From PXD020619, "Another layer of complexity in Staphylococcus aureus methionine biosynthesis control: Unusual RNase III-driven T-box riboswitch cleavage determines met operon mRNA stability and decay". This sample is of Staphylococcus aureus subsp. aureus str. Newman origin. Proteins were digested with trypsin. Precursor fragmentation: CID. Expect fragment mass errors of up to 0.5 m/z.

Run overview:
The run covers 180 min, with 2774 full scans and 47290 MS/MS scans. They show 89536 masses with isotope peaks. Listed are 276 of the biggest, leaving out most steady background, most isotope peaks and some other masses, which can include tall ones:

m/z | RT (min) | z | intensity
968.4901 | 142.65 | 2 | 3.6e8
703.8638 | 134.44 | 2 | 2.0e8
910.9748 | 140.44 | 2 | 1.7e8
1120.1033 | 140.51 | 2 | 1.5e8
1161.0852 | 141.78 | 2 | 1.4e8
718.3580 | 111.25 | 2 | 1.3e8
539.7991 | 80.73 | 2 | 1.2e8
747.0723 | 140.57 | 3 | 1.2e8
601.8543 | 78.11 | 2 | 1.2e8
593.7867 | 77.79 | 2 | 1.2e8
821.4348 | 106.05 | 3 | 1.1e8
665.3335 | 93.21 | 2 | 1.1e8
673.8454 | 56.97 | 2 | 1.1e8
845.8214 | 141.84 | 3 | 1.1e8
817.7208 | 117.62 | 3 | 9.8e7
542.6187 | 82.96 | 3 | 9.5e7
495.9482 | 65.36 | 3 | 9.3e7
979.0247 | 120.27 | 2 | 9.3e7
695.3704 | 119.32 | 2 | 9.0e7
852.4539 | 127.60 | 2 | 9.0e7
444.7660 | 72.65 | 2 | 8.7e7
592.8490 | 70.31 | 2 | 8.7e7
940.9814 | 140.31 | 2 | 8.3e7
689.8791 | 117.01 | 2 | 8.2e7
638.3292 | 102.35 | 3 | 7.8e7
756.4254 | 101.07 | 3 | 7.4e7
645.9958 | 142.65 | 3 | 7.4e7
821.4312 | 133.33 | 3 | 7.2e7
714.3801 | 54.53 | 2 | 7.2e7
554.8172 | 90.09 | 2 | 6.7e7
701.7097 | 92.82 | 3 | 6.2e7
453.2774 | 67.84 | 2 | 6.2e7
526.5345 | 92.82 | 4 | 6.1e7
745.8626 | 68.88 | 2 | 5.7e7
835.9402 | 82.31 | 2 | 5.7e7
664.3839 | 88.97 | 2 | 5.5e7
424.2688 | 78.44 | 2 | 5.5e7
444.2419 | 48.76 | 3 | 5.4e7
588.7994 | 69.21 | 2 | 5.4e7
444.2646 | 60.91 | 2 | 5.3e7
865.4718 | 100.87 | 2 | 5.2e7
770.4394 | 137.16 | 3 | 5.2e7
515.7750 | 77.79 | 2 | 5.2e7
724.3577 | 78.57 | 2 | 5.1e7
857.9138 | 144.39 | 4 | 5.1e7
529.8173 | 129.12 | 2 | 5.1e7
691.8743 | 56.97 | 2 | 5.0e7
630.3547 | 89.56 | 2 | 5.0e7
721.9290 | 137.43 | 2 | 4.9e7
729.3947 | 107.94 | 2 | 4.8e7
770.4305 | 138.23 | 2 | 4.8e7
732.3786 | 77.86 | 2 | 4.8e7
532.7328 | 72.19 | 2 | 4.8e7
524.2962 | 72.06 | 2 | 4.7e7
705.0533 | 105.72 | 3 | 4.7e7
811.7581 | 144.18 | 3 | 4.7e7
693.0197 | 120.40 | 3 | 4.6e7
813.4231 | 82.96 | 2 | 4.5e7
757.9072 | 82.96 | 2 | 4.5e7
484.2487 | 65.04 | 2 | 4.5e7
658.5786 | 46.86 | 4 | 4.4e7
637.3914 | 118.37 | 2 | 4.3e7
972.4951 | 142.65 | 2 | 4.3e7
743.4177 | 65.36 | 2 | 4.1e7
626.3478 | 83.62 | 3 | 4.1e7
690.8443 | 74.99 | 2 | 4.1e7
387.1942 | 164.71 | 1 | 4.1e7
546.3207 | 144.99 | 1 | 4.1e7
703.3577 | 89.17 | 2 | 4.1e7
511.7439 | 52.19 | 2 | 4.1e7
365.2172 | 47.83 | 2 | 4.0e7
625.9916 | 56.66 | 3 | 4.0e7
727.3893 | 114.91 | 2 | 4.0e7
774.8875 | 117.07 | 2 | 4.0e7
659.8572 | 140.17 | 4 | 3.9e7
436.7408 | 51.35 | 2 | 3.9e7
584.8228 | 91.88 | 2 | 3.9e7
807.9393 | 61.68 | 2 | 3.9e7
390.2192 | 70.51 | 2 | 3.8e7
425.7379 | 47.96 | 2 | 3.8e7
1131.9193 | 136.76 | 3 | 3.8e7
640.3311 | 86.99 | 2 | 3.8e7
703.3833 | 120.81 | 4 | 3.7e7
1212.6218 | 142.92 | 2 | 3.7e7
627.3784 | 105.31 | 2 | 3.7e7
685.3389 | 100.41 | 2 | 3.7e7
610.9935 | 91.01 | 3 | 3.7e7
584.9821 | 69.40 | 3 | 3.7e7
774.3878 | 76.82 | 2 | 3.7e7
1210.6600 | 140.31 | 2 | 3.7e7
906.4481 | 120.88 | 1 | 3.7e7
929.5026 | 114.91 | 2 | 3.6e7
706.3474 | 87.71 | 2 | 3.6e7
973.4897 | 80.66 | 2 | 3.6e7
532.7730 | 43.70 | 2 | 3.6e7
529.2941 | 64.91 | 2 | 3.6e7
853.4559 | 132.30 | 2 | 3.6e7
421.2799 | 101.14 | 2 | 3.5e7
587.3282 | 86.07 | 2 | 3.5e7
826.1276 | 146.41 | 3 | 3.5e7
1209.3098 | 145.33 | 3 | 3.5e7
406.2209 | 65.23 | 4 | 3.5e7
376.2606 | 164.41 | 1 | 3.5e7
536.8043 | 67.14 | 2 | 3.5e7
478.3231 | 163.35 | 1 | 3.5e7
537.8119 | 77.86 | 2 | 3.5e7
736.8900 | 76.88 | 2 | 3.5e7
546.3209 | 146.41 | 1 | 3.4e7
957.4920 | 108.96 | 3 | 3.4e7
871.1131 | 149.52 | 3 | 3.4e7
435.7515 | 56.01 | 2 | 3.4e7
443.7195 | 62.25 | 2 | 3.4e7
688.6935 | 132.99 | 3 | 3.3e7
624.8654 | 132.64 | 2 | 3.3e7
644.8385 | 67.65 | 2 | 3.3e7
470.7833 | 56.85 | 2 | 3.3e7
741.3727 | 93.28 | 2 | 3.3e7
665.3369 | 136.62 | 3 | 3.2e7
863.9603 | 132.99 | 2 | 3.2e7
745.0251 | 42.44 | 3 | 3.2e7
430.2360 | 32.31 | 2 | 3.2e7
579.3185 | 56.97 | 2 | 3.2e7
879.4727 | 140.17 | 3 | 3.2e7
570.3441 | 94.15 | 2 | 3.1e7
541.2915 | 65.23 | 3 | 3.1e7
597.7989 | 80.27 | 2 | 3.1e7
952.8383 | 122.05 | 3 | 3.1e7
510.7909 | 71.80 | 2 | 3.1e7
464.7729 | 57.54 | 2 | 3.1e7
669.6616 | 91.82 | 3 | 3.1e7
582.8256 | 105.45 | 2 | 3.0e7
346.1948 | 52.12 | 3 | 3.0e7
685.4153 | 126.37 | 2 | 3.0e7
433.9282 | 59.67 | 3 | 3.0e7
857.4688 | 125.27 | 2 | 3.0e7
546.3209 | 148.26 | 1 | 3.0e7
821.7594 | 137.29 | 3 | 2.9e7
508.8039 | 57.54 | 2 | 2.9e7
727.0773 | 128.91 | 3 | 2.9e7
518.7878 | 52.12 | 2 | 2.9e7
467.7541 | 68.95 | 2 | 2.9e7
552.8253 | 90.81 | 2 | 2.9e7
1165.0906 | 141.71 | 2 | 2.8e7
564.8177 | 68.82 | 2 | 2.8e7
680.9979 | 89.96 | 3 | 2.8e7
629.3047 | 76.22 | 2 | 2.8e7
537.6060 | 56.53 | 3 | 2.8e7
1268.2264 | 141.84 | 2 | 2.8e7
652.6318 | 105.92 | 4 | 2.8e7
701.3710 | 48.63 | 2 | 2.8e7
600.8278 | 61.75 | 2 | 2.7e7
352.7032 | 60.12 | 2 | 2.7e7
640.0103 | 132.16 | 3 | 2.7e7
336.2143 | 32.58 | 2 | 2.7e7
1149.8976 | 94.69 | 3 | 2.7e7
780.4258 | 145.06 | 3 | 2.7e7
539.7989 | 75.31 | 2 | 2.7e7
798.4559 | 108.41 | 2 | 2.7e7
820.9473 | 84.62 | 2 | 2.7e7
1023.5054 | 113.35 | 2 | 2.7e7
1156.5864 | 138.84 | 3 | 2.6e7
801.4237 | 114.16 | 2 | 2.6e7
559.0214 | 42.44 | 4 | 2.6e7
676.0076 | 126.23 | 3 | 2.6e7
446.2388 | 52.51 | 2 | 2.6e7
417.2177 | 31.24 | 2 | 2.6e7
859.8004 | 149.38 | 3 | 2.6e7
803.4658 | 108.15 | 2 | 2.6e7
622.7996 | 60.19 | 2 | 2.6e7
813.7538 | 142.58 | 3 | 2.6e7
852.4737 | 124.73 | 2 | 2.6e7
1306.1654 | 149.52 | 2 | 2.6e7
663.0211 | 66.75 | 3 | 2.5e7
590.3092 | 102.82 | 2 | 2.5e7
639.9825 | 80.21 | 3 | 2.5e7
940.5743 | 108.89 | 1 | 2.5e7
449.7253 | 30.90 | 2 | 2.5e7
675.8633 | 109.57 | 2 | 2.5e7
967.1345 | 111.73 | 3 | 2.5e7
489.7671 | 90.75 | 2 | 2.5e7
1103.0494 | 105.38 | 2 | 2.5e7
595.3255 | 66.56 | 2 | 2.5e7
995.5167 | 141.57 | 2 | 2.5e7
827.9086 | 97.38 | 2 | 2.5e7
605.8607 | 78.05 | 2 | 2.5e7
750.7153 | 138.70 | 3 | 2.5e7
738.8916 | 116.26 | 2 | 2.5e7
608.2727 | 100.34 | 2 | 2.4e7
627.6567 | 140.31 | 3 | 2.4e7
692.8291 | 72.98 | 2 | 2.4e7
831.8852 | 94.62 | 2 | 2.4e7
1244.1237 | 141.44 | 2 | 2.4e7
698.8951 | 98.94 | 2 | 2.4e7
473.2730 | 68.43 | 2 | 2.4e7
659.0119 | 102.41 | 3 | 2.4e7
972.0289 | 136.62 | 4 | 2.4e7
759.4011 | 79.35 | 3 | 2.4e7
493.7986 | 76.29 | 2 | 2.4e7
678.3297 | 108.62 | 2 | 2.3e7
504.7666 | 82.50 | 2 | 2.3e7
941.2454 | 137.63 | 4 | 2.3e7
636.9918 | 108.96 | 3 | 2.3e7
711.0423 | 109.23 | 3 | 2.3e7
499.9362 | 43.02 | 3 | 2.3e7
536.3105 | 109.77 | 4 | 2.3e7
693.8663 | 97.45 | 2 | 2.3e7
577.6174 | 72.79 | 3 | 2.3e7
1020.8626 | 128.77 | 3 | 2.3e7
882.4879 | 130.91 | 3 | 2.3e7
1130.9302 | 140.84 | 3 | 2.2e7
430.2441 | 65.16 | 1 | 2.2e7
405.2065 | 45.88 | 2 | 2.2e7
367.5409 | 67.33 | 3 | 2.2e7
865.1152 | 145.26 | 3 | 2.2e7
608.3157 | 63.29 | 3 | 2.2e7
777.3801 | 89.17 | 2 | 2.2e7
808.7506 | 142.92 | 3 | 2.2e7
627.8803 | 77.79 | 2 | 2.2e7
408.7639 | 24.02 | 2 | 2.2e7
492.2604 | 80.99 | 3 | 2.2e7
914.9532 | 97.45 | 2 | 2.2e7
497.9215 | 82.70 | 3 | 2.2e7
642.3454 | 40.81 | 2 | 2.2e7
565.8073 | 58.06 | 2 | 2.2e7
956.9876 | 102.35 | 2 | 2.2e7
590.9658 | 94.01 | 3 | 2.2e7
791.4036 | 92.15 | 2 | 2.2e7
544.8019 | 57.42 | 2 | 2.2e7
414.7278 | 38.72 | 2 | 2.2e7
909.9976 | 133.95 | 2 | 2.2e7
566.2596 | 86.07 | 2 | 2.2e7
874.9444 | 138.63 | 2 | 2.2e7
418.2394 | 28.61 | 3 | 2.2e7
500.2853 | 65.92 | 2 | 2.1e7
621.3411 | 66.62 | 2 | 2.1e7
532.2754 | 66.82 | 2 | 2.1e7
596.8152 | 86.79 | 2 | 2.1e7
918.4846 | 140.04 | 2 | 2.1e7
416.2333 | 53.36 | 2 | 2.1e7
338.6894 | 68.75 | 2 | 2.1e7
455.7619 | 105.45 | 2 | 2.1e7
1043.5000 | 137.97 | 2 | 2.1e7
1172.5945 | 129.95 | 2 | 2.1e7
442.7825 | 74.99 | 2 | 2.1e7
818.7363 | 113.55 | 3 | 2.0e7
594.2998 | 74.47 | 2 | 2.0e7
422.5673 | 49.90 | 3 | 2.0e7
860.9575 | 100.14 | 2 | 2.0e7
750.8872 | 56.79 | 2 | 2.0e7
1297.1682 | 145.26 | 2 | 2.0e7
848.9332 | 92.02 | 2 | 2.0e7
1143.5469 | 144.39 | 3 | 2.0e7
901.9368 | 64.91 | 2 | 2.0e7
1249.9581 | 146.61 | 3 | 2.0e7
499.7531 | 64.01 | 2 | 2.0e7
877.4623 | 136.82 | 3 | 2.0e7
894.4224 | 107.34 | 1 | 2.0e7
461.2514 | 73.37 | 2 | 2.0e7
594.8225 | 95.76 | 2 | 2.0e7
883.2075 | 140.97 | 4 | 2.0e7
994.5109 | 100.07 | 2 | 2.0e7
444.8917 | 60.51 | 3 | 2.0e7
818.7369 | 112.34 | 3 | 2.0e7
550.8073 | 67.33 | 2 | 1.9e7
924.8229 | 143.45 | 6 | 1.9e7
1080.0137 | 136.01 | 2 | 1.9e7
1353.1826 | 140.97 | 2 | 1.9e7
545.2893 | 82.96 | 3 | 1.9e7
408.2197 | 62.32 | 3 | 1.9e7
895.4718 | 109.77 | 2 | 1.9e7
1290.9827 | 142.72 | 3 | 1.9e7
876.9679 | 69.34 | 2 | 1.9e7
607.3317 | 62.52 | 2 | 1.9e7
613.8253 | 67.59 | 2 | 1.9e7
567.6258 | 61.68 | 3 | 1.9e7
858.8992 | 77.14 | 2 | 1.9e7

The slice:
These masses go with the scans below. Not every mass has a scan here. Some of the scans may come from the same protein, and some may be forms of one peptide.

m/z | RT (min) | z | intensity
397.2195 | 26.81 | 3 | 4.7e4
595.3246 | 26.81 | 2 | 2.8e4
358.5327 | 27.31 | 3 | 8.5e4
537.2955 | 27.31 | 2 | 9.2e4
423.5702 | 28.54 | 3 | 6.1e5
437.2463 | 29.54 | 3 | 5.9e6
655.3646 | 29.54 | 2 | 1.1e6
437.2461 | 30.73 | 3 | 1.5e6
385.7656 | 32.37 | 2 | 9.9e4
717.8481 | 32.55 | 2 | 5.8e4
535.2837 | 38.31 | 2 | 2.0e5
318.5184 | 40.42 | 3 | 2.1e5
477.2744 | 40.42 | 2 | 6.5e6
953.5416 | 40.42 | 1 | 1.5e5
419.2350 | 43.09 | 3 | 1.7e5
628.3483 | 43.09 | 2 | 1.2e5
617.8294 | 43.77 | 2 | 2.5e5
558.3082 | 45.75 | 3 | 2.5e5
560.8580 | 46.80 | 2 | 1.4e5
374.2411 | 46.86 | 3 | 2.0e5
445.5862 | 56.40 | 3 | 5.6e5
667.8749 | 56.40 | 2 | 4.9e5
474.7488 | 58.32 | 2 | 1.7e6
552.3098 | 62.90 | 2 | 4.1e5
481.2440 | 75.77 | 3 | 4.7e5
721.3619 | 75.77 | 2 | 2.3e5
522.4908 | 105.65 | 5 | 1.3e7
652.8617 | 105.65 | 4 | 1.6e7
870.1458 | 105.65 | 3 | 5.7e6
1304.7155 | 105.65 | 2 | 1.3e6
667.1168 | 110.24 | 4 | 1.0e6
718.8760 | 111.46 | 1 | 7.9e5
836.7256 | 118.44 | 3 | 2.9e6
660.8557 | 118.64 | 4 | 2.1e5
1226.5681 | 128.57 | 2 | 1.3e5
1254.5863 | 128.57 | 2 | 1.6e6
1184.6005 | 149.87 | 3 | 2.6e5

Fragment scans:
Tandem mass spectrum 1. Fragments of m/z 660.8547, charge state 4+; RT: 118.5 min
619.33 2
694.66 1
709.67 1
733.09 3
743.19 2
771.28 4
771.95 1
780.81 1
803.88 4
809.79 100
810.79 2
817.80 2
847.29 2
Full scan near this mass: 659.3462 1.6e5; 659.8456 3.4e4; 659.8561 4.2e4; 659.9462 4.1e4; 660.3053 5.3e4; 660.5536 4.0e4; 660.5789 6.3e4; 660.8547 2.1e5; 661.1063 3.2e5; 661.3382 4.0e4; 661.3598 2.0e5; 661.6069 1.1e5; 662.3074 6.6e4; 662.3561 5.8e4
Candidate peptides:
1) TIDDDLLFDIARGNKDHVASALIK | high
From: 5-methyltetrahydropteroyltriglutamate--homocysteine methyltransferase (metE, A6QE38)
Marked peaks: 809.79 y22^3+, 847.29 y23^3+

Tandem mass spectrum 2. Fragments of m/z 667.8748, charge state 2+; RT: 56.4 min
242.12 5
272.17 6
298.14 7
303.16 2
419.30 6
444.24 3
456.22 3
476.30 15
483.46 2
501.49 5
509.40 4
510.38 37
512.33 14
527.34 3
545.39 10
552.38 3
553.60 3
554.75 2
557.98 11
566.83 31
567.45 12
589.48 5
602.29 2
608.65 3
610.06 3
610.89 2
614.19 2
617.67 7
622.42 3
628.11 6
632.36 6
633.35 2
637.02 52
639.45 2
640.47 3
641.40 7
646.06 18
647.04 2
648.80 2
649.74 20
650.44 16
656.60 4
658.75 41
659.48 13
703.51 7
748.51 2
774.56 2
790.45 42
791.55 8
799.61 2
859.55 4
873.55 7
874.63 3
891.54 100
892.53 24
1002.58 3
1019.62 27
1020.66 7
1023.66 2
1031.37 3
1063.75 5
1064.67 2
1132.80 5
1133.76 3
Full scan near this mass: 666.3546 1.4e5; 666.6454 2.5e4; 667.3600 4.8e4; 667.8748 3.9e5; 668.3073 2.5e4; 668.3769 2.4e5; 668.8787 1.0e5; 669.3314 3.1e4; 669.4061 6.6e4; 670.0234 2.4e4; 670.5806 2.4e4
Candidate peptides:
1) TTIKTSNLGFPR | very high
From: 5-methyltetrahydropteroyltriglutamate--homocysteine methyltransferase (metE, A6QE38)
Marked peaks: 272.17 y2, 298.14 b3-H2O, 419.30 y3, 444.24 b4, 476.30 y4, 510.38 y9^2+, 527.34 b5-H2O, 545.39 b5, 557.98 y10-H2O^2+, 566.83 y10^2+, 589.48 y5, 632.36 b6, 633.35 b6 isotope, 658.75 precursor-H2O^2+, 703.51 y6, 790.45 y7, 791.55 y7 isotope, 859.55 b8, 873.55 y8-H2O, 874.63 y8-H2O isotope, 891.54 y8, 892.53 y8 isotope, 1002.58 y9-NH3, 1019.62 y9, 1020.66 y9 isotope, 1063.75 b10, 1064.67 b10 isotope

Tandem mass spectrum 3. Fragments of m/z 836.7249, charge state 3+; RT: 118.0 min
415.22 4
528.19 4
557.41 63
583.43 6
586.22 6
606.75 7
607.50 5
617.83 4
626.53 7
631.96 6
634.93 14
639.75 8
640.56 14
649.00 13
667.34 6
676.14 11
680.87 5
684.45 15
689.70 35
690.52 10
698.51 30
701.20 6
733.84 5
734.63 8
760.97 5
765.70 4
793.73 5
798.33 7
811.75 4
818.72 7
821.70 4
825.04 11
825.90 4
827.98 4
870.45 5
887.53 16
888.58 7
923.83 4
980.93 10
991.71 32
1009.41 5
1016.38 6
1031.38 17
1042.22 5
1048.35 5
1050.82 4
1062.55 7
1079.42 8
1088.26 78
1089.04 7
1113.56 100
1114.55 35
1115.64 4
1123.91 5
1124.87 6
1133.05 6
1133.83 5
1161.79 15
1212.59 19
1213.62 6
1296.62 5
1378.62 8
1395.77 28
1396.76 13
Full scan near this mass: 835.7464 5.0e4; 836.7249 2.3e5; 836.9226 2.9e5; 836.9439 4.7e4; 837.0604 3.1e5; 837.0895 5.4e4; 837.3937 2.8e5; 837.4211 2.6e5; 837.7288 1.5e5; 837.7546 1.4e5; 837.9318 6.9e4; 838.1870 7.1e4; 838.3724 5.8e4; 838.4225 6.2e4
Candidate peptides:
1) WFNTNYH[Carbamidomethyl]YIVPEWDNVEPK | moderate
From: 5-methyltetrahydropteroyltriglutamate--homocysteine methyltransferase (metE, A6QE38), if the peptide is right
Marked peaks: 557.41 y9^2+, 649.00 b9^2+, 684.45 y6-NH3, 689.70 b10-H2O^2+, 698.51 b10^2+, 870.45 y7-NH3, 887.53 y7, 888.58 y7 isotope, 980.93 y15^2+, 1016.38 y8, 1031.38 y16^2+, 1088.26 y17^2+, 1113.56 y9, 1114.55 y9 isotope, 1133.05 b17^2+, 1161.79 y18^2+, 1212.59 y10, 1213.62 y10 isotope, 1296.62 b9, 1395.77 b10, 1396.76 b10 isotope

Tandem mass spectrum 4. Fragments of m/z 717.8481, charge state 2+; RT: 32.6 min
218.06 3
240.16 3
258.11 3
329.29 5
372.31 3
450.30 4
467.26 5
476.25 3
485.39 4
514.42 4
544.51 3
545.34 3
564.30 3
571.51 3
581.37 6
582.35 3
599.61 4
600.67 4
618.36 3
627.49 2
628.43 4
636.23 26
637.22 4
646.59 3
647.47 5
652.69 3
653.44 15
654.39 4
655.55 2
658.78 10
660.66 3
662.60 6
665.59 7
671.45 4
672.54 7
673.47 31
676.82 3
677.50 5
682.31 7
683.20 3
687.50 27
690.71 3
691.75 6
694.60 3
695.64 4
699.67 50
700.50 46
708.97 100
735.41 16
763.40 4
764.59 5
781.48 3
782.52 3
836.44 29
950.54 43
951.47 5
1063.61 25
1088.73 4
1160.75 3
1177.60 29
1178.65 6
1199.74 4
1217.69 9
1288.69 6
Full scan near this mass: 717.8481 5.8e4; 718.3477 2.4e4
Candidate peptides:
1) EKNLNTVC[Carbamidomethyl]EEAK | very high
From: Lipoyl synthase (lipA, A6QFD6)
Marked peaks: 240.16 b2-H2O, 258.11 b2, 329.29 y3-H2O, 372.31 b3, 476.25 y4, 485.39 b4, 571.51 a5, 581.37 b5-H2O, 618.36 y5-H2O, 636.23 y5, 637.22 y5 isotope, 653.44 y11^2+, 708.97 precursor-H2O^2+, 735.41 y6, 781.48 b7-H2O, 836.44 y7, 950.54 y8, 951.47 y8 isotope, 1063.61 y9, 1088.73 b9, 1177.60 y10, 1178.65 y10 isotope, 1217.69 b10

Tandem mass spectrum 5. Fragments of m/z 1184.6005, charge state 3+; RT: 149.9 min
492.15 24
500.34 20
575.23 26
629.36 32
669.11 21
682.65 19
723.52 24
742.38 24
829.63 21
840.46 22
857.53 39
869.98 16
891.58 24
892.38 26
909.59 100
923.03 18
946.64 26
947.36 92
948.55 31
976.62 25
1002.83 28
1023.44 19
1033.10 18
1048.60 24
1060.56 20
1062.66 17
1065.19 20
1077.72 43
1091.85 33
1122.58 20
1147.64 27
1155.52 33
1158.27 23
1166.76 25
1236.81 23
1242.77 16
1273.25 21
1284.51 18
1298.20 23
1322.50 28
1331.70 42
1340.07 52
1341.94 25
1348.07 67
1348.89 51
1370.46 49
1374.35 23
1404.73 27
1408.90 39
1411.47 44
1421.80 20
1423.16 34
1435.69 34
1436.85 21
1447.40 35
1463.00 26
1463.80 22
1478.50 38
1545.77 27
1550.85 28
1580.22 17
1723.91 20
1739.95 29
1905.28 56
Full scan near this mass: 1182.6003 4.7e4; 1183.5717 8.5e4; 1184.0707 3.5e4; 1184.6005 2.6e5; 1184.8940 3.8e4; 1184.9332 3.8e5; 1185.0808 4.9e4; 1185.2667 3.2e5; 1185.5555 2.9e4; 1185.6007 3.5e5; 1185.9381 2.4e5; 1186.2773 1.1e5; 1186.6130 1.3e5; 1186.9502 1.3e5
Candidate peptides:
1) EALQNSTLPMFGTC[Carbamidomethyl]AGLIVLAQDIVGEEGYLNK | high
From: Pyridoxal 5'-phosphate synthase subunit PdxT (pdxT, A6QEH2)
Marked peaks: 723.52 y6, 857.53 b8, 891.58 y8-H2O, 909.59 y8, 1002.83 b19^2+, 1236.81 y11, 1322.50 b25^2+, 1341.94 b26-H2O^2+, 1348.07 y25^2+, 1404.73 y26^2+, 1435.69 y13, 1436.85 y13 isotope, 1550.85 b14

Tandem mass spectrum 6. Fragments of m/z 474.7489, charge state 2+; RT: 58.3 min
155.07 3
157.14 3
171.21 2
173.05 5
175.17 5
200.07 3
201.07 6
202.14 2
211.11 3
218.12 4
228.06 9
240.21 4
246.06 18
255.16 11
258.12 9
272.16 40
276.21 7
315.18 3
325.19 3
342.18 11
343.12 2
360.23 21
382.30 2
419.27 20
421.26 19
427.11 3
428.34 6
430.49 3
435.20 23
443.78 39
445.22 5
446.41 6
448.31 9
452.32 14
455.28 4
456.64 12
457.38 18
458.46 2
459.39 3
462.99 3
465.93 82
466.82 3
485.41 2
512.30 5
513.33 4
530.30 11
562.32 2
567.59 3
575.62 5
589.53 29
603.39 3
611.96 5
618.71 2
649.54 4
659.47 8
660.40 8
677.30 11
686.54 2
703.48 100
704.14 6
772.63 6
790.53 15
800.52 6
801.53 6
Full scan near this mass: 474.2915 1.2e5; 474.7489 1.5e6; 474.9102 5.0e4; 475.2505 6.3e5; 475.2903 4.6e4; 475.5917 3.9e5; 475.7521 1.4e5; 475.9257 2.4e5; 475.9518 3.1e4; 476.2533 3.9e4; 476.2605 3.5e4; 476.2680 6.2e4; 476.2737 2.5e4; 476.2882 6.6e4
Against scan 2, the neutral mass is about 386.25 Da lighter. Recurring here: that scan's y2, y3, y5, y6 and y7. Shifted by that mass: scan 2's b6 to 246.06 (b2 here), b10 to 677.30 (b6 here).
Candidate peptides:
1) [Carbamidomethyl]-TSNLGFPR | moderate
From: 5-methyltetrahydropteroyltriglutamate--homocysteine methyltransferase (metE, A6QE38), if the peptide is right
Marked peaks: 157.14 y1-H2O, 175.17 y1, 218.12 a2, 228.06 b2-H2O, 246.06 b2, 255.16 y2-NH3, 272.16 y2, 342.18 b3-H2O, 360.23 b3, 419.27 y3, 455.28 b4-H2O, 465.93 precursor-H2O^2+, 512.30 b5-H2O, 530.30 b5, 589.53 y5, 659.47 b6-H2O, 677.30 b6, 703.48 y6, 790.53 y7

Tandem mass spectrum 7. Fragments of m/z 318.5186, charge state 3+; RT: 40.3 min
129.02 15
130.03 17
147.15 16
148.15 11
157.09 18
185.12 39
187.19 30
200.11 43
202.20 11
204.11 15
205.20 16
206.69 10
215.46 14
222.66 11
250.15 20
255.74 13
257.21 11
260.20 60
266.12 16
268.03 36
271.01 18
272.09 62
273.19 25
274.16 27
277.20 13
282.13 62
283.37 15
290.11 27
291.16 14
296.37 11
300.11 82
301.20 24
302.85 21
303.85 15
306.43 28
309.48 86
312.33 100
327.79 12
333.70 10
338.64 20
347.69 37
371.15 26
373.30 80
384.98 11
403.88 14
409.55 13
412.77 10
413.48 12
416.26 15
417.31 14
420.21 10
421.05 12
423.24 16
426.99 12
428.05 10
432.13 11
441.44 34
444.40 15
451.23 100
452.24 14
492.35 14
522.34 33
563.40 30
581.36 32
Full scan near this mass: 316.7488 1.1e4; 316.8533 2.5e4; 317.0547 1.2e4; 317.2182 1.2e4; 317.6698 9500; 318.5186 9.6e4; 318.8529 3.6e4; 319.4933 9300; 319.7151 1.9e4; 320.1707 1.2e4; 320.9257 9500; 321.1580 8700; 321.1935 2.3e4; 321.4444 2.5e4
Candidate peptides:
1) DHVASALIK | very high
From: 5-methyltetrahydropteroyltriglutamate--homocysteine methyltransferase (metE, A6QE38)
Marked peaks: 147.15 y1, 222.66 y4^2+, 255.74 b5^2+, 260.20 y2, 347.69 b7^2+, 373.30 y3, 423.24 b4, 444.40 y4, 581.36 b6

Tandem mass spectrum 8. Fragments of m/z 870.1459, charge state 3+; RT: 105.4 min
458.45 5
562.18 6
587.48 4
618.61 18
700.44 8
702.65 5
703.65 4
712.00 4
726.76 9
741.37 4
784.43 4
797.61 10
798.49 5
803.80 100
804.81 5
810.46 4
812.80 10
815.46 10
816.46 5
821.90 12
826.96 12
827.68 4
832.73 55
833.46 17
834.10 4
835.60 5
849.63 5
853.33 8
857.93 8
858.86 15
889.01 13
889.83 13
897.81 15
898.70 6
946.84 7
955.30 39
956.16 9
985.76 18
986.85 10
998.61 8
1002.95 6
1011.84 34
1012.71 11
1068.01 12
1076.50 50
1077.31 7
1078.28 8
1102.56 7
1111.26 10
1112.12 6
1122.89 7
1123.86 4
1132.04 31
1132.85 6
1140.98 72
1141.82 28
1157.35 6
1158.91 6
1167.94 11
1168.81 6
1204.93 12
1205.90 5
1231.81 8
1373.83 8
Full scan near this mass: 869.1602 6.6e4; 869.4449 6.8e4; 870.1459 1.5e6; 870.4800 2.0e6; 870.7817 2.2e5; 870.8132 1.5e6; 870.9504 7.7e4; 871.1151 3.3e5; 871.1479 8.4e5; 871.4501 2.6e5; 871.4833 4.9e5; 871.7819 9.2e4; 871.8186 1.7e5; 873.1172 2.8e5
Candidate peptides:
1) ISKEELDQTLTDLHKENLLLQK | very high
From: 5-methyltetrahydropteroyltriglutamate--homocysteine methyltransferase (metE, A6QE38)
Marked peaks: 458.45 b4, 587.48 b5, 618.61 y10^2+, 700.44 b6, 726.76 y12^2+, 803.80 y20^3+ or b14-H2O^2+, 812.80 b14^2+, 815.46 b7, 816.46 b7 isotope, 832.73 y21^3+, 833.46 y14^2+, 897.81 y15^2+, 955.30 y16^2+, 985.76 y8, 986.85 y8 isotope, 1011.84 y17^2+, 1076.50 y18^2+, 1111.26 b19^2+, 1140.98 y19^2+, 1167.94 b20^2+, 1204.93 y20^2+, 1231.81 b21^2+, 1373.83 b12

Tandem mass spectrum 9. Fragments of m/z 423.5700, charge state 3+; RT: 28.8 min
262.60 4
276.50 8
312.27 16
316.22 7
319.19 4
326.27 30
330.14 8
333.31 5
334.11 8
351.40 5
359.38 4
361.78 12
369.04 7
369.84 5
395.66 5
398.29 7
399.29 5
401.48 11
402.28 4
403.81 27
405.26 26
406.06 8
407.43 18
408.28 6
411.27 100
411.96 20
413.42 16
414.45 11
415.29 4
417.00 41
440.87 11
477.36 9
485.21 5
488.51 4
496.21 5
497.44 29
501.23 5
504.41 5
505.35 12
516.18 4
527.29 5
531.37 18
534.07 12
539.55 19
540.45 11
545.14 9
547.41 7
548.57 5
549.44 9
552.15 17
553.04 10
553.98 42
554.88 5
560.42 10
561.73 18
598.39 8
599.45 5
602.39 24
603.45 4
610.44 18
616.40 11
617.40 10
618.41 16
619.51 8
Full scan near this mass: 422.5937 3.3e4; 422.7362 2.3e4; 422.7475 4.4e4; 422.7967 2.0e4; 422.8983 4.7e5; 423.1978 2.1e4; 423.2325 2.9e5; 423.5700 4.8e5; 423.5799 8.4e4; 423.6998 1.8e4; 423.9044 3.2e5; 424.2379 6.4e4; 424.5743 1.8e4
Candidate peptides:
1) GNKDHVASSLIK | very high
From: a variant or close relative of 5-methyltetrahydropteroyltriglutamate--homocysteine methyltransferase (metE, A6QE38)
Marked peaks: 326.27 b6^2+, 361.78 b7^2+, 405.26 b8^2+, 505.35 b10^2+, 547.41 y5, 549.44 y10^2+, 552.15 b5, 561.73 b11^2+, 618.41 y6, 619.51 y6 isotope

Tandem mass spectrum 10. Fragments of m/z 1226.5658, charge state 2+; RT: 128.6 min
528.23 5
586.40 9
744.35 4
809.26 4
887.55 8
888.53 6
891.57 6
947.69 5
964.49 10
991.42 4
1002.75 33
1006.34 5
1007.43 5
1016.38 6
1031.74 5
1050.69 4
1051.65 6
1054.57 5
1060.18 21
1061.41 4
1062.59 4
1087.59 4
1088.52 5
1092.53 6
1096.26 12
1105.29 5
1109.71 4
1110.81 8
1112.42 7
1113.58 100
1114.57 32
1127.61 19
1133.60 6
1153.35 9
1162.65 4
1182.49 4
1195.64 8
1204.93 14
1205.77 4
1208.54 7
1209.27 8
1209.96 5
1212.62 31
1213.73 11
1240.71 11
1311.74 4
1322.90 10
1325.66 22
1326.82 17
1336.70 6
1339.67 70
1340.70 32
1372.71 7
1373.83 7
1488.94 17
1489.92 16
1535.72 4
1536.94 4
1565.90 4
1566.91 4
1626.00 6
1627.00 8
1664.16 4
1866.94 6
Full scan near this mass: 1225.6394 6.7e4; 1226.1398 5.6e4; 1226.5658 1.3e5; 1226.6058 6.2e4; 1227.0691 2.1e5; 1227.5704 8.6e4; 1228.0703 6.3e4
Candidate peptides:
1) WFN[Deamidated]TNYHYIVPEWDNVEPK | low
2) WFNTN[Deamidated]YHYIVPEWDNVEPK | low
The doubt is over which residue is modified.
From: 5-methyltetrahydropteroyltriglutamate--homocysteine methyltransferase (metE, A6QE38)
Marked peaks, assuming the first: 586.40 y5, 809.26 b6-H2O, 887.55 y7, 964.49 b7, 1002.75 y16^2+, 1060.18 y17^2+, 1096.26 b17-H2O^2+, 1113.58 y9, 1114.57 y9 isotope, 1127.61 b8, 1133.60 y18^2+, 1195.64 y10-NH3, 1212.62 y10, 1213.73 y10 isotope, 1240.71 b9, 1311.74 a10, 1325.66 y11, 1326.82 y11 isotope, 1339.67 b10, 1340.70 b10 isotope, 1488.94 y12, 1489.92 y12 isotope, 1565.90 b12, 1566.91 b12 isotope, 1626.00 y13, 1627.00 y13 isotope, 1866.94 b14

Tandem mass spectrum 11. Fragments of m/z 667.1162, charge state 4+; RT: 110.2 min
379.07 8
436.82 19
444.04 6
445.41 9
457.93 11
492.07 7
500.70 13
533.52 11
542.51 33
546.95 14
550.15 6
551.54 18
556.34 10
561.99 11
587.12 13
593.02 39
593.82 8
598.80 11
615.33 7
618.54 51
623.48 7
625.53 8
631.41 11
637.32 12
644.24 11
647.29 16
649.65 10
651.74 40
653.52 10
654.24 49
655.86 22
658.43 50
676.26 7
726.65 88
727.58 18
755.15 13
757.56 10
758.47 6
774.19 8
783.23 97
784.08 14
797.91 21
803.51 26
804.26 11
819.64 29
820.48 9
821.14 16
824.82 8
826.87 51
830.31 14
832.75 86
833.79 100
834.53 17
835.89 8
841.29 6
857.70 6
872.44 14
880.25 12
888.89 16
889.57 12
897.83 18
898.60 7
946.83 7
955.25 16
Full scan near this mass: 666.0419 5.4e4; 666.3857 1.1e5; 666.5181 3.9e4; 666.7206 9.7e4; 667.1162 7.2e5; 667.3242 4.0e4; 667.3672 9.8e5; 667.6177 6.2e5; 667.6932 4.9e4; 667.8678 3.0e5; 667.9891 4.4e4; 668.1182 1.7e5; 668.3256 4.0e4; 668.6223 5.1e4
Candidate peptides:
1) [Carbamidomethyl]-ISKEELDQTLTDLHKENLLLQK | low
From: 5-methyltetrahydropteroyltriglutamate--homocysteine methyltransferase (metE, A6QE38), if the peptide is right
Marked peaks: 436.82 b7^2+, 500.70 b8^2+, 551.54 b9^2+, 561.99 y9^2+, 618.54 y10^2+, 644.24 b5, 658.43 b11^2+, 676.26 y11^2+, 726.65 y12^2+, 757.56 b6, 758.47 b6 isotope, 783.23 y13^2+, 833.79 y14^2+, 841.29 b14^2+, 857.70 y7, 872.44 b7, 897.83 y15^2+, 955.25 y16^2+

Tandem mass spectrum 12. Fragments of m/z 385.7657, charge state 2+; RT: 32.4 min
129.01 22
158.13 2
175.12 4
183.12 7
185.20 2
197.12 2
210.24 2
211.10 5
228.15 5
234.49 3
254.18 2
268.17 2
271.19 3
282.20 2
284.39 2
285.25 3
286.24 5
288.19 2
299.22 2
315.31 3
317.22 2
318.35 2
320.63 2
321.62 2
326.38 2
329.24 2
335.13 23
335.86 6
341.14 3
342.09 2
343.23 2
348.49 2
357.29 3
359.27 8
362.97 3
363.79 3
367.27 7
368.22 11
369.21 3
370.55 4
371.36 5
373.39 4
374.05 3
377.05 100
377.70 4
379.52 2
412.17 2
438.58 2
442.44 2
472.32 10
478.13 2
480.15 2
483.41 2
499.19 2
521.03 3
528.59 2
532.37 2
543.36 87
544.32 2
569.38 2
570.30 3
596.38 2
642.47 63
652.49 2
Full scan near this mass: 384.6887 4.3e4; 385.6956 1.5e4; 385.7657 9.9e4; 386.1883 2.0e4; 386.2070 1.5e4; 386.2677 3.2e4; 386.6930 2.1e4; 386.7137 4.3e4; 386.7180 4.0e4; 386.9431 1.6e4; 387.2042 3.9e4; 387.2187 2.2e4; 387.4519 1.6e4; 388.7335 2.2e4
Candidate peptides:
1) KVAIALR | very high
From: ATP-dependent protease ATPase subunit HslU (hslU, A6QGF4)
Marked peaks: 175.12 y1, 211.10 b2-NH3, 228.15 b2, 359.27 y3, 377.05 precursor-H2O^2+, 472.32 y4, 543.36 y5, 544.32 y5 isotope, 642.47 y6

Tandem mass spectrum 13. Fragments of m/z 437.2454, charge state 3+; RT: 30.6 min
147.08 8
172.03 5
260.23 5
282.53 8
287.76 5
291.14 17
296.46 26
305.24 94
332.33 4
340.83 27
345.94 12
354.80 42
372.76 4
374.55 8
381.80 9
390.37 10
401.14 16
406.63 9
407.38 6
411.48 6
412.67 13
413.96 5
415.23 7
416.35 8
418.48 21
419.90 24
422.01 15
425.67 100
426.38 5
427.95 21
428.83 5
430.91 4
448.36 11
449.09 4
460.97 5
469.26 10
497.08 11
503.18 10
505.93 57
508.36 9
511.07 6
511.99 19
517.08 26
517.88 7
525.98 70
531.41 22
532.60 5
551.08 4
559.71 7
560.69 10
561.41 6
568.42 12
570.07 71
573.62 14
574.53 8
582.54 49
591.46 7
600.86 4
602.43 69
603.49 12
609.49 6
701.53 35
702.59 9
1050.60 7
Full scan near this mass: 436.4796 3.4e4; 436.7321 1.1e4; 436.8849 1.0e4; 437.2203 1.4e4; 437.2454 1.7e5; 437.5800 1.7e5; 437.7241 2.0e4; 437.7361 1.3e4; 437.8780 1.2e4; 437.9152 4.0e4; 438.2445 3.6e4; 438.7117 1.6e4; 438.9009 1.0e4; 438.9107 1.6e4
Relative to scan 7, this peptide measures about 356.18 Da heavier. The peaks in common include that scan's y1 and y2. Moved by the same mass, divided by the ion's charge: scan 7's b7^2+ to 525.98 (b10^2+ here).
Candidate peptides:
1) GNKDH[Carbamidomethyl]VASALIK | moderate
From: 5-methyltetrahydropteroyltriglutamate--homocysteine methyltransferase (metE, A6QE38), if the peptide is right
Marked peaks: 147.08 y1, 172.03 b2, 260.23 y2, 305.24 b5^2+, 345.94 b6-H2O^2+, 354.80 b6^2+, 390.37 b7^2+, 415.23 b4, 418.48 y11^3+, 426.38 y4-H2O, 448.36 y8^2+, 469.26 b9^2+, 497.08 y9-H2O^2+, 505.93 y9^2+, 517.08 b10-H2O^2+, 525.98 b10^2+, 531.41 y5, 532.60 y5 isotope, 570.07 y10^2+, 573.62 b11-H2O^2+, 582.54 b11^2+, 591.46 b5-H2O, 602.43 y6, 603.49 y6 isotope, 609.49 b5, 701.53 y7, 702.59 y7 isotope, 1050.60 b10

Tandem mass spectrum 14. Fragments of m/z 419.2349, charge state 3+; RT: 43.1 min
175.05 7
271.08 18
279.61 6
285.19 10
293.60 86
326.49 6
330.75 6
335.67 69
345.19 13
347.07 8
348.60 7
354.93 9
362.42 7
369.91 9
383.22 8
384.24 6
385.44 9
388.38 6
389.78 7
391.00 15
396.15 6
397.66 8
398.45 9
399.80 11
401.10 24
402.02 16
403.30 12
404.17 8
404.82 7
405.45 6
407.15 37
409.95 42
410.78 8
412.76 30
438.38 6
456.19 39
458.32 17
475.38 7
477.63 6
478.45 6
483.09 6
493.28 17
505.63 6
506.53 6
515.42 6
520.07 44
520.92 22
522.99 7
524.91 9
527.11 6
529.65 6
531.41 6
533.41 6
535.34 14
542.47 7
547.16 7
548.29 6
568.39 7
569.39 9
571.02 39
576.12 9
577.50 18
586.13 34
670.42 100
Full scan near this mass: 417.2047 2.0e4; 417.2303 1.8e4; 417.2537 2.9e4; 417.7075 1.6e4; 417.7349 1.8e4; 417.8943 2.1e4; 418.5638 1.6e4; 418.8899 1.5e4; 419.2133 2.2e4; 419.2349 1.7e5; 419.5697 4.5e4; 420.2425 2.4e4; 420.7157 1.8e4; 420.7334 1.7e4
Candidate peptides:
1) SKELQPDIPTK | very high
From: Lipoyl synthase (lipA, A6QFD6)
Marked peaks: 293.60 b5^2+, 335.67 y6^2+, 345.19 y3 or b3, 399.80 y7^2+ or b7^2+, 456.19 y8^2+ or b8^2+, 458.32 y4 or b4, 670.42 y6

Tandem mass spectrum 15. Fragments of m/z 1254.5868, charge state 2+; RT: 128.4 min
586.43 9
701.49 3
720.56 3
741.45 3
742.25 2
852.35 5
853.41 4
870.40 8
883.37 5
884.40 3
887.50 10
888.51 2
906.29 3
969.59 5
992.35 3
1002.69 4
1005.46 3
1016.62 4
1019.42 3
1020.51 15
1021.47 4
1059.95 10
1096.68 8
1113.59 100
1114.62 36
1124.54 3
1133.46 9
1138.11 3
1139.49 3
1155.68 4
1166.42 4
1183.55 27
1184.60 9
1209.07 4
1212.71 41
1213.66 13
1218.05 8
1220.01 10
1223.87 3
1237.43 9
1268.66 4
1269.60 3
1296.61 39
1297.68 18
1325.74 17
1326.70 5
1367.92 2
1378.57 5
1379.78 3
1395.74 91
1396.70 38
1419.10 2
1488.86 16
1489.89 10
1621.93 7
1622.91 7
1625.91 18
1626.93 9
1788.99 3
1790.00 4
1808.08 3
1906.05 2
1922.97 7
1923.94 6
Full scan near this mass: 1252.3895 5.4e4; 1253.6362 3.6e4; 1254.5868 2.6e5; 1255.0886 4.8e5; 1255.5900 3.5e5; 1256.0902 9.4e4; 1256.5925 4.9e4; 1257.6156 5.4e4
Candidate peptides:
1) [Carbamidomethyl]-WFNTNYHYIVPEWDNVEPK | moderate
From: 5-methyltetrahydropteroyltriglutamate--homocysteine methyltransferase (metE, A6QE38), if the peptide is right
Marked peaks: 586.43 y5, 701.49 y6, 870.40 y7-NH3, 883.37 b6, 884.40 b6 isotope, 887.50 y7, 888.51 y7 isotope, 1002.69 y16^2+, 1016.62 y8, 1020.51 b7, 1021.47 b7 isotope, 1113.59 y9, 1114.62 y9 isotope, 1133.46 y18^2+ or b17^2+, 1155.68 a8, 1166.42 b8-NH3, 1183.55 b8, 1184.60 b8 isotope, 1212.71 y10, 1213.66 y10 isotope, 1268.66 a9, 1296.61 b9, 1297.68 b9 isotope, 1325.74 y11, 1326.70 y11 isotope, 1395.74 b10, 1396.70 b10 isotope, 1488.86 y12, 1489.89 y12 isotope, 1621.93 b12, 1622.91 b12 isotope, 1625.91 y13, 1626.93 y13 isotope, 1788.99 y14, 1790.00 b13-H2O, 1922.97 b14, 1923.94 b14 isotope

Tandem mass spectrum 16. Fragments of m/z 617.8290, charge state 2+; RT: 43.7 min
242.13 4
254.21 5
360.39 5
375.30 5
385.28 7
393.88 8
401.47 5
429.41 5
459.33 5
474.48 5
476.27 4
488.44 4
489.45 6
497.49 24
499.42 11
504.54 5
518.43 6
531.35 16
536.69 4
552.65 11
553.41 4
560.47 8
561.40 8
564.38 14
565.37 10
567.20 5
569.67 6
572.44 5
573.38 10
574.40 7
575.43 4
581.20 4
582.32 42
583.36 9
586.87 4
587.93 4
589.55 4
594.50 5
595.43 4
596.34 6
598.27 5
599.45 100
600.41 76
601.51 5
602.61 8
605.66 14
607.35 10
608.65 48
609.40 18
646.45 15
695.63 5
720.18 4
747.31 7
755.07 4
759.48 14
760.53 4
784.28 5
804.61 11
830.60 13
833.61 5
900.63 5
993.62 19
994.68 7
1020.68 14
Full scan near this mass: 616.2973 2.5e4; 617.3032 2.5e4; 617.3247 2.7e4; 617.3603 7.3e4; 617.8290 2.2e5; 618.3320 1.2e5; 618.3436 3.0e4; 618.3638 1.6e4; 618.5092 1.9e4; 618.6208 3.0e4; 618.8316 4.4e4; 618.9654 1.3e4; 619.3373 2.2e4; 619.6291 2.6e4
Candidate peptides:
1) LTDTGSSVVVEK | very high
From: ABC-2 type transporter transmembrane domain-containing protein (NWMN_2542, A0A0H3KAU4)
Marked peaks: 375.30 y3, 393.88 y8-H2O^2+, 474.48 y4, 488.44 b5, 552.65 y11-H2O^2+, 573.38 y5, 608.65 precursor-H2O^2+, 804.61 y8, 1020.68 y10

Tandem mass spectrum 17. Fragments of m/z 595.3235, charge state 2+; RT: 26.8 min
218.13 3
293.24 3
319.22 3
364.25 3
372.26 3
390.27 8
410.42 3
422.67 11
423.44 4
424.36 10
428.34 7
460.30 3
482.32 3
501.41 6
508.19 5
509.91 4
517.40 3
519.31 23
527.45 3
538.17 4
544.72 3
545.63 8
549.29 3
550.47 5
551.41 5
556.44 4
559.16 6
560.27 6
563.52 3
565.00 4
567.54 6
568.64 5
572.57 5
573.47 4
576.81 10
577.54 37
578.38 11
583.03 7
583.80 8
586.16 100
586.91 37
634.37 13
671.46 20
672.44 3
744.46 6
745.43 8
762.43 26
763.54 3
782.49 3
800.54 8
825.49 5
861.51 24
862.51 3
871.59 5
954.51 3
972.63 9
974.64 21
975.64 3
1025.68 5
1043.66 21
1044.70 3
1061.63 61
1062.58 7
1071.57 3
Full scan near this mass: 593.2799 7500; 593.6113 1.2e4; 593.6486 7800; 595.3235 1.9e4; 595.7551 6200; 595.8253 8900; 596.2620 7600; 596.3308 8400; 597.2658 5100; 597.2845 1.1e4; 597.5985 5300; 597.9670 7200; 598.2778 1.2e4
Candidate peptides:
1) KSLVQDEATAK | very high
From: ATP-dependent protease ATPase subunit HslU (hslU, A6QGF4)
Marked peaks: 218.13 y2, 319.22 y3, 372.26 y4-H2O, 390.27 y4, 410.42 b4-H2O, 428.34 b4, 501.41 y5-H2O, 519.31 y5, 556.44 b5, 586.16 precursor-H2O^2+, 634.37 y6, 671.46 b6, 672.44 b6 isotope, 744.46 y7-H2O, 745.43 y7-NH3, 762.43 y7, 763.54 y7 isotope, 782.49 b7-H2O, 800.54 b7, 861.51 y8, 862.51 y8 isotope, 871.59 b8, 954.51 b9-H2O, 972.63 b9, 974.64 y9, 975.64 y9 isotope, 1025.68 b10-H2O, 1043.66 b10, 1044.70 b10 isotope, 1061.63 y10, 1062.58 y10 isotope

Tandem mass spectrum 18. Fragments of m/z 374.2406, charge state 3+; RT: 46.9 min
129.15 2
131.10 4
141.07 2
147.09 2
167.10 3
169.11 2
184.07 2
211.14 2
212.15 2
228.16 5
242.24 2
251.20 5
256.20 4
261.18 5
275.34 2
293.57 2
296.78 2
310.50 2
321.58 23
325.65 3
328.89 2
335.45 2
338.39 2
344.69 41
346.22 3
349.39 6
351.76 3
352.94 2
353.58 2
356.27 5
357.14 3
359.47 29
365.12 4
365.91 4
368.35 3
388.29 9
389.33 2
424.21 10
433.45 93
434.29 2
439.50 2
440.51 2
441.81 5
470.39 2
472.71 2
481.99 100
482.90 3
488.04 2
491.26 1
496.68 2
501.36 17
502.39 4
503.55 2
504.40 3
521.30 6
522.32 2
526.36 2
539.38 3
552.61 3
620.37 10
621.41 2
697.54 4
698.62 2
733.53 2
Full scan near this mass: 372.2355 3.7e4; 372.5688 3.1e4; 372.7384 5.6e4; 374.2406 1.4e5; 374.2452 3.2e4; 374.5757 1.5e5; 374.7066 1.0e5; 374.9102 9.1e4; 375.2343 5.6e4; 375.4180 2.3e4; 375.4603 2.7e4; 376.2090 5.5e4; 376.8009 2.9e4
Candidate peptides:
1) [Carbamidomethyl]-TPPAPVLLKK | high
From: Large ribosomal subunit protein uL11 (rplK, P0A0F1)
Marked peaks: 131.10 a1, 147.09 y1, 228.16 a2, 256.20 b2, 261.18 b5^2+, 275.34 y2, 321.58 y9^3+, 349.39 y6^2+, 388.29 y3, 389.33 y3 isotope, 424.21 b4, 433.45 y8^2+, 481.99 y9^2+, 501.36 y4, 502.39 y4 isotope, 521.30 b5, 522.32 b5 isotope, 620.37 b6, 621.41 b6 isotope, 697.54 y6, 698.62 y6 isotope

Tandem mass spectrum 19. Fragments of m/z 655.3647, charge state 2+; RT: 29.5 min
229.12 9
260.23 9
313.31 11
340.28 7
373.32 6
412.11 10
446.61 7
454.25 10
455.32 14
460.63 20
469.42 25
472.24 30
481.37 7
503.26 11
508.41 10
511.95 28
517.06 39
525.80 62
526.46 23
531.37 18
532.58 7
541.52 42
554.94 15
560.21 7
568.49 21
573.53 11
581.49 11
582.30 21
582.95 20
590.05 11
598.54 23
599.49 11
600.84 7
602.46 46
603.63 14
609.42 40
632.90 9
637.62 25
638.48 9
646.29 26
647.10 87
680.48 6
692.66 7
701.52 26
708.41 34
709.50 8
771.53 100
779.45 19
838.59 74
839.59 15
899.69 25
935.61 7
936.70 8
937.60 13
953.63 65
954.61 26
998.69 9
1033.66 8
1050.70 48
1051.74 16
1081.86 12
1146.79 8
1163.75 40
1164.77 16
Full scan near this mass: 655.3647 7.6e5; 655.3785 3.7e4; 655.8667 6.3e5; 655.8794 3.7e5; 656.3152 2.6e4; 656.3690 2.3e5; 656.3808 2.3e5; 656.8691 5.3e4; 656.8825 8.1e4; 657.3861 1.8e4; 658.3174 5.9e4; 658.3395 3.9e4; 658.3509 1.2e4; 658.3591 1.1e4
Against scan 7, this peptide measures about 356.18 Da heavier. The peaks in common include that scan's y2 and y3. Shifted by that mass, divided by the ion's charge: scan 7's b4 to 779.45 (b7 here), b6 to 937.60 (b9 here), b7^2+ to 525.80 (b10^2+ here).
Candidate peptides:
1) [Carbamidomethyl]-GNKDHVASALIK | high
From: 5-methyltetrahydropteroyltriglutamate--homocysteine methyltransferase (metE, A6QE38)
Marked peaks: 229.12 b2, 260.23 y2, 340.28 b3-NH3, 373.32 y3, 454.25 b4-H2O, 455.32 b4-NH3, 469.42 b9^2+, 472.24 b4, 525.80 b10^2+, 531.37 y5, 541.52 y10^2+, 598.54 y11^2+, 602.46 y6, 603.63 y6 isotope, 609.42 b5, 646.29 precursor-H2O^2+, 680.48 a6, 701.52 y7, 708.41 b6, 709.50 b6 isotope, 779.45 b7, 838.59 y8, 839.59 y8 isotope, 935.61 y9-H2O, 936.70 y9-NH3, 937.60 b9, 953.63 y9, 954.61 y9 isotope, 1033.66 b10-NH3, 1050.70 b10, 1051.74 b10 isotope, 1146.79 b11-NH3, 1163.75 b11, 1164.77 b11 isotope

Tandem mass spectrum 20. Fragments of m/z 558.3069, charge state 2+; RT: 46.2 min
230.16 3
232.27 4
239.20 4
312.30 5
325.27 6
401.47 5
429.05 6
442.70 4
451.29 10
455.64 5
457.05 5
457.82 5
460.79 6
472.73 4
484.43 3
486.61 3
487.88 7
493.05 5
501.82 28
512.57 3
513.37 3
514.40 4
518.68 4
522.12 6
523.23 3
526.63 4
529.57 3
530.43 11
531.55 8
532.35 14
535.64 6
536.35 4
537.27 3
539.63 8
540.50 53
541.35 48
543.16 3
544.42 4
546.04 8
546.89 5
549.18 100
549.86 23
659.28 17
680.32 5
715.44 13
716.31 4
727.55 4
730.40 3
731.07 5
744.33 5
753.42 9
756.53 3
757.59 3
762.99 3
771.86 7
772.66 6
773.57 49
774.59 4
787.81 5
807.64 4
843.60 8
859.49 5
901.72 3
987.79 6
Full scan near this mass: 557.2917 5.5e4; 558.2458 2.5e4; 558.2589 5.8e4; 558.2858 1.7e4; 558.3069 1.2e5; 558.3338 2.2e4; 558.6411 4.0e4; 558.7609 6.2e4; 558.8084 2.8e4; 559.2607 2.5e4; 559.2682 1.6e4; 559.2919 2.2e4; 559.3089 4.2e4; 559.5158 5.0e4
Candidate peptides:
1) [Acetyl]-ATKNEEILR | very high
From: Lipoyl synthase (lipA, A6QFD6)
Marked peaks: 325.27 b3-H2O, 401.47 y3, 451.29 y7^2+, 501.82 y8^2+, 530.43 y4, 549.18 precursor-H2O^2+, 659.28 y5, 715.44 b6, 716.31 b6 isotope, 756.53 y6-NH3, 773.57 y6, 774.59 y6 isotope, 901.72 y7

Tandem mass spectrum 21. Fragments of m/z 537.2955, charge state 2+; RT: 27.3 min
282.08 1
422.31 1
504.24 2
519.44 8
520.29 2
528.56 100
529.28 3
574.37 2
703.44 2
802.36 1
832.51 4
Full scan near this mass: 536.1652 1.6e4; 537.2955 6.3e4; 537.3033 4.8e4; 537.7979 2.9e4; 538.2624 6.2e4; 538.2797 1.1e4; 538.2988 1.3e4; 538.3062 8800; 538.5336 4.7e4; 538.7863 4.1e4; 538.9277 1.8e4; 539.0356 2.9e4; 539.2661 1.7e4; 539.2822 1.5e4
Candidate peptides:
1) QLEEGKLEK | high
From: ATP-dependent protease ATPase subunit HslU (hslU, A6QGF4)
Marked peaks: 528.56 precursor-H2O^2+, 529.28 a5, 832.51 y7

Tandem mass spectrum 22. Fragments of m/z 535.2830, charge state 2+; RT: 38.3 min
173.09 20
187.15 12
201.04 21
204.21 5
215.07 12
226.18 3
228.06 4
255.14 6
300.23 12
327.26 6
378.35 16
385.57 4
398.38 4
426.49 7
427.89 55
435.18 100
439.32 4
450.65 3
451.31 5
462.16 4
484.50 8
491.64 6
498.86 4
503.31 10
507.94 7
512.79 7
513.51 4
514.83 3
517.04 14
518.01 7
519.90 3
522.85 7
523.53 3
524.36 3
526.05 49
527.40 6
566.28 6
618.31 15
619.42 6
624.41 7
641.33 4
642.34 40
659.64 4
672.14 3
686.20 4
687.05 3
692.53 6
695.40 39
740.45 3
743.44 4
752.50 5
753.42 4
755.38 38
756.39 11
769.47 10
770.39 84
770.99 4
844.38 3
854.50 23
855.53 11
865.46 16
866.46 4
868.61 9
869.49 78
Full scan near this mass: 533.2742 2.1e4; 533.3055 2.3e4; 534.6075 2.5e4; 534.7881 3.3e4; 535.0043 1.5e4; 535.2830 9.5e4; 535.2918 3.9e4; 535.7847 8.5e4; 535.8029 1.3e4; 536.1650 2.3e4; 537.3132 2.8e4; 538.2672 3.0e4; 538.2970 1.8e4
Candidate peptides:
1) SLVQDEATAK[Label:13C(6)15N(2)] | very high
From: ATP-dependent protease ATPase subunit HslU (hslU, A6QGF4)
Marked peaks: 173.09 a2, 201.04 b2, 226.18 y2, 300.23 b3, 327.26 y3, 398.38 y4, 435.18 y8^2+, 526.05 precursor-H2O^2+, 527.40 y5, 624.41 y6-H2O, 642.34 y6, 743.44 b7, 770.39 y7, 844.38 b8, 869.49 y8

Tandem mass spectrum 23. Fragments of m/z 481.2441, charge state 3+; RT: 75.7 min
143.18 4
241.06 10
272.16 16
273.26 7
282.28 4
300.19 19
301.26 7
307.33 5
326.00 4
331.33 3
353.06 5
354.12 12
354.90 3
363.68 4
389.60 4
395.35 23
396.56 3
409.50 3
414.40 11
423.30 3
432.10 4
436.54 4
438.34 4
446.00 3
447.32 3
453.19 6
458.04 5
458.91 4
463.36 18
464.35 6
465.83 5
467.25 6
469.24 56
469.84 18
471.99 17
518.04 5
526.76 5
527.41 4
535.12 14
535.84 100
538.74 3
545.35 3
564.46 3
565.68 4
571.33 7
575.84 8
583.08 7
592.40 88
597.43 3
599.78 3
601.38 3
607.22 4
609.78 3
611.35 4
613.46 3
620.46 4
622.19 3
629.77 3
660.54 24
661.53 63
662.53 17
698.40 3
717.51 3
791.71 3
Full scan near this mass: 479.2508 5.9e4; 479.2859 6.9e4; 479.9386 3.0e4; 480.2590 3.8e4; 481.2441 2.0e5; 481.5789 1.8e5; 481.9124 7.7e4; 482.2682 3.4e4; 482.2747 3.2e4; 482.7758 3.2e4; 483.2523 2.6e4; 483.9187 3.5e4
Candidate peptides:
1) EELDQTLTDLHK | high
From: 5-methyltetrahydropteroyltriglutamate--homocysteine methyltransferase (metE, A6QE38)
Marked peaks: 241.06 b2-H2O, 354.12 b3-H2O, 395.35 y10^3+, 414.40 y7^2+, 469.24 b4-H2O or y8-H2O^2+, 535.84 y9^2+, 592.40 y10^2+, 613.46 y5

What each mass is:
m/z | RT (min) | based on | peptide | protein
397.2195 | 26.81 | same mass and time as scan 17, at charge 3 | KSLVQDEATAK | hslU
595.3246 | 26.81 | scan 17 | KSLVQDEATAK | hslU
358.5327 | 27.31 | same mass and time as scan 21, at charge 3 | QLEEGKLEK | hslU
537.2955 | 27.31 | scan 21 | QLEEGKLEK | hslU
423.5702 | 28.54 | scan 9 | GNKDHVASSLIK | a variant or close relative of metE
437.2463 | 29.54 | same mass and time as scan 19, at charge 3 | [Carbamidomethyl]-GNKDHVASALIK | metE
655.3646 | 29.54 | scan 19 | [Carbamidomethyl]-GNKDHVASALIK | metE
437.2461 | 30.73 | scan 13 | GNKDH[Carbamidomethyl]VASALIK (uncertain) | metE, if the peptide is right
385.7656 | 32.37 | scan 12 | KVAIALR | hslU
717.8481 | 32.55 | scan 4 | EKNLNTVC[Carbamidomethyl]EEAK | lipA
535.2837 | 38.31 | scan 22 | SLVQDEATAK[Label:13C(6)15N(2)] | hslU
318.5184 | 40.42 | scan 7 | DHVASALIK | metE
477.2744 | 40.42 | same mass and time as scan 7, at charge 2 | DHVASALIK | metE
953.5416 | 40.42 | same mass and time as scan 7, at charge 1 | DHVASALIK | metE
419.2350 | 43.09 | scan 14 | SKELQPDIPTK | lipA
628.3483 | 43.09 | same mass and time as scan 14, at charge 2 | SKELQPDIPTK | lipA
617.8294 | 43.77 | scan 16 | LTDTGSSVVVEK | ABC-2 type transporter transmembrane domain-containing protein (A0A0H3KAU4)
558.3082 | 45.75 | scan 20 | [Acetyl]-ATKNEEILR | lipA
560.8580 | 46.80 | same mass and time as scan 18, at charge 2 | [Carbamidomethyl]-TPPAPVLLKK | rplK
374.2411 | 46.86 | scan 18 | [Carbamidomethyl]-TPPAPVLLKK | rplK
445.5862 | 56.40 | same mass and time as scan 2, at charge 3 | TTIKTSNLGFPR | metE
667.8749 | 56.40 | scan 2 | TTIKTSNLGFPR | metE
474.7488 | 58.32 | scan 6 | [Carbamidomethyl]-TSNLGFPR (uncertain) | metE, if the peptide is right
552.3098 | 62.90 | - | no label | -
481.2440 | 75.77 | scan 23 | EELDQTLTDLHK | metE
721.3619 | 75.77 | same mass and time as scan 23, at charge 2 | EELDQTLTDLHK | metE
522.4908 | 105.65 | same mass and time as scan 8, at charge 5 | ISKEELDQTLTDLHKENLLLQK | metE
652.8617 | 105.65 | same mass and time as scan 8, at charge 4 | ISKEELDQTLTDLHKENLLLQK | metE
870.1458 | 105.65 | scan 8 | ISKEELDQTLTDLHKENLLLQK | metE
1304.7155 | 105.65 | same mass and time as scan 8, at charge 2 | ISKEELDQTLTDLHKENLLLQK | metE
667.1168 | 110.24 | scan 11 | [Carbamidomethyl]-ISKEELDQTLTDLHKENLLLQK (only a guess) | metE, if the peptide is right
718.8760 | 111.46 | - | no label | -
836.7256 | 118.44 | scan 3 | WFNTNYH[Carbamidomethyl]YIVPEWDNVEPK (uncertain) | metE, if the peptide is right
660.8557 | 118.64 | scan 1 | TIDDDLLFDIARGNKDHVASALIK | metE
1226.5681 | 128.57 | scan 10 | WFN[Deamidated]TNYHYIVPEWDNVEPK (site uncertain) | metE
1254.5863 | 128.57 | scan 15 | [Carbamidomethyl]-WFNTNYHYIVPEWDNVEPK (uncertain) | metE, if the peptide is right
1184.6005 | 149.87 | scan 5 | EALQNSTLPMFGTC[Carbamidomethyl]AGLIVLAQDIVGEEGYLNK | pdxT

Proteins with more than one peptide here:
- Scans 1, 2, 7, 8, 9, 10, 19 and 23: 8 peptides of 5-methyltetrahydropteroyltriglutamate--homocysteine methyltransferase (metE, A6QE38) or of its close relatives. Scans 3, 6, 11, 13 and 15 may belong here too.
- Scans 4, 14 and 20: 3 peptides of Lipoyl synthase (lipA, A6QFD6). These scans cover residues 2-10, 34-45 and 194-204 of its 305 residues.
- Scans 12, 17, 21 and 22: 4 peptides of ATP-dependent protease ATPase subunit HslU (hslU, A6QGF4). These scans cover residues 30-36, 120-130 and 190-198 of its 467 residues.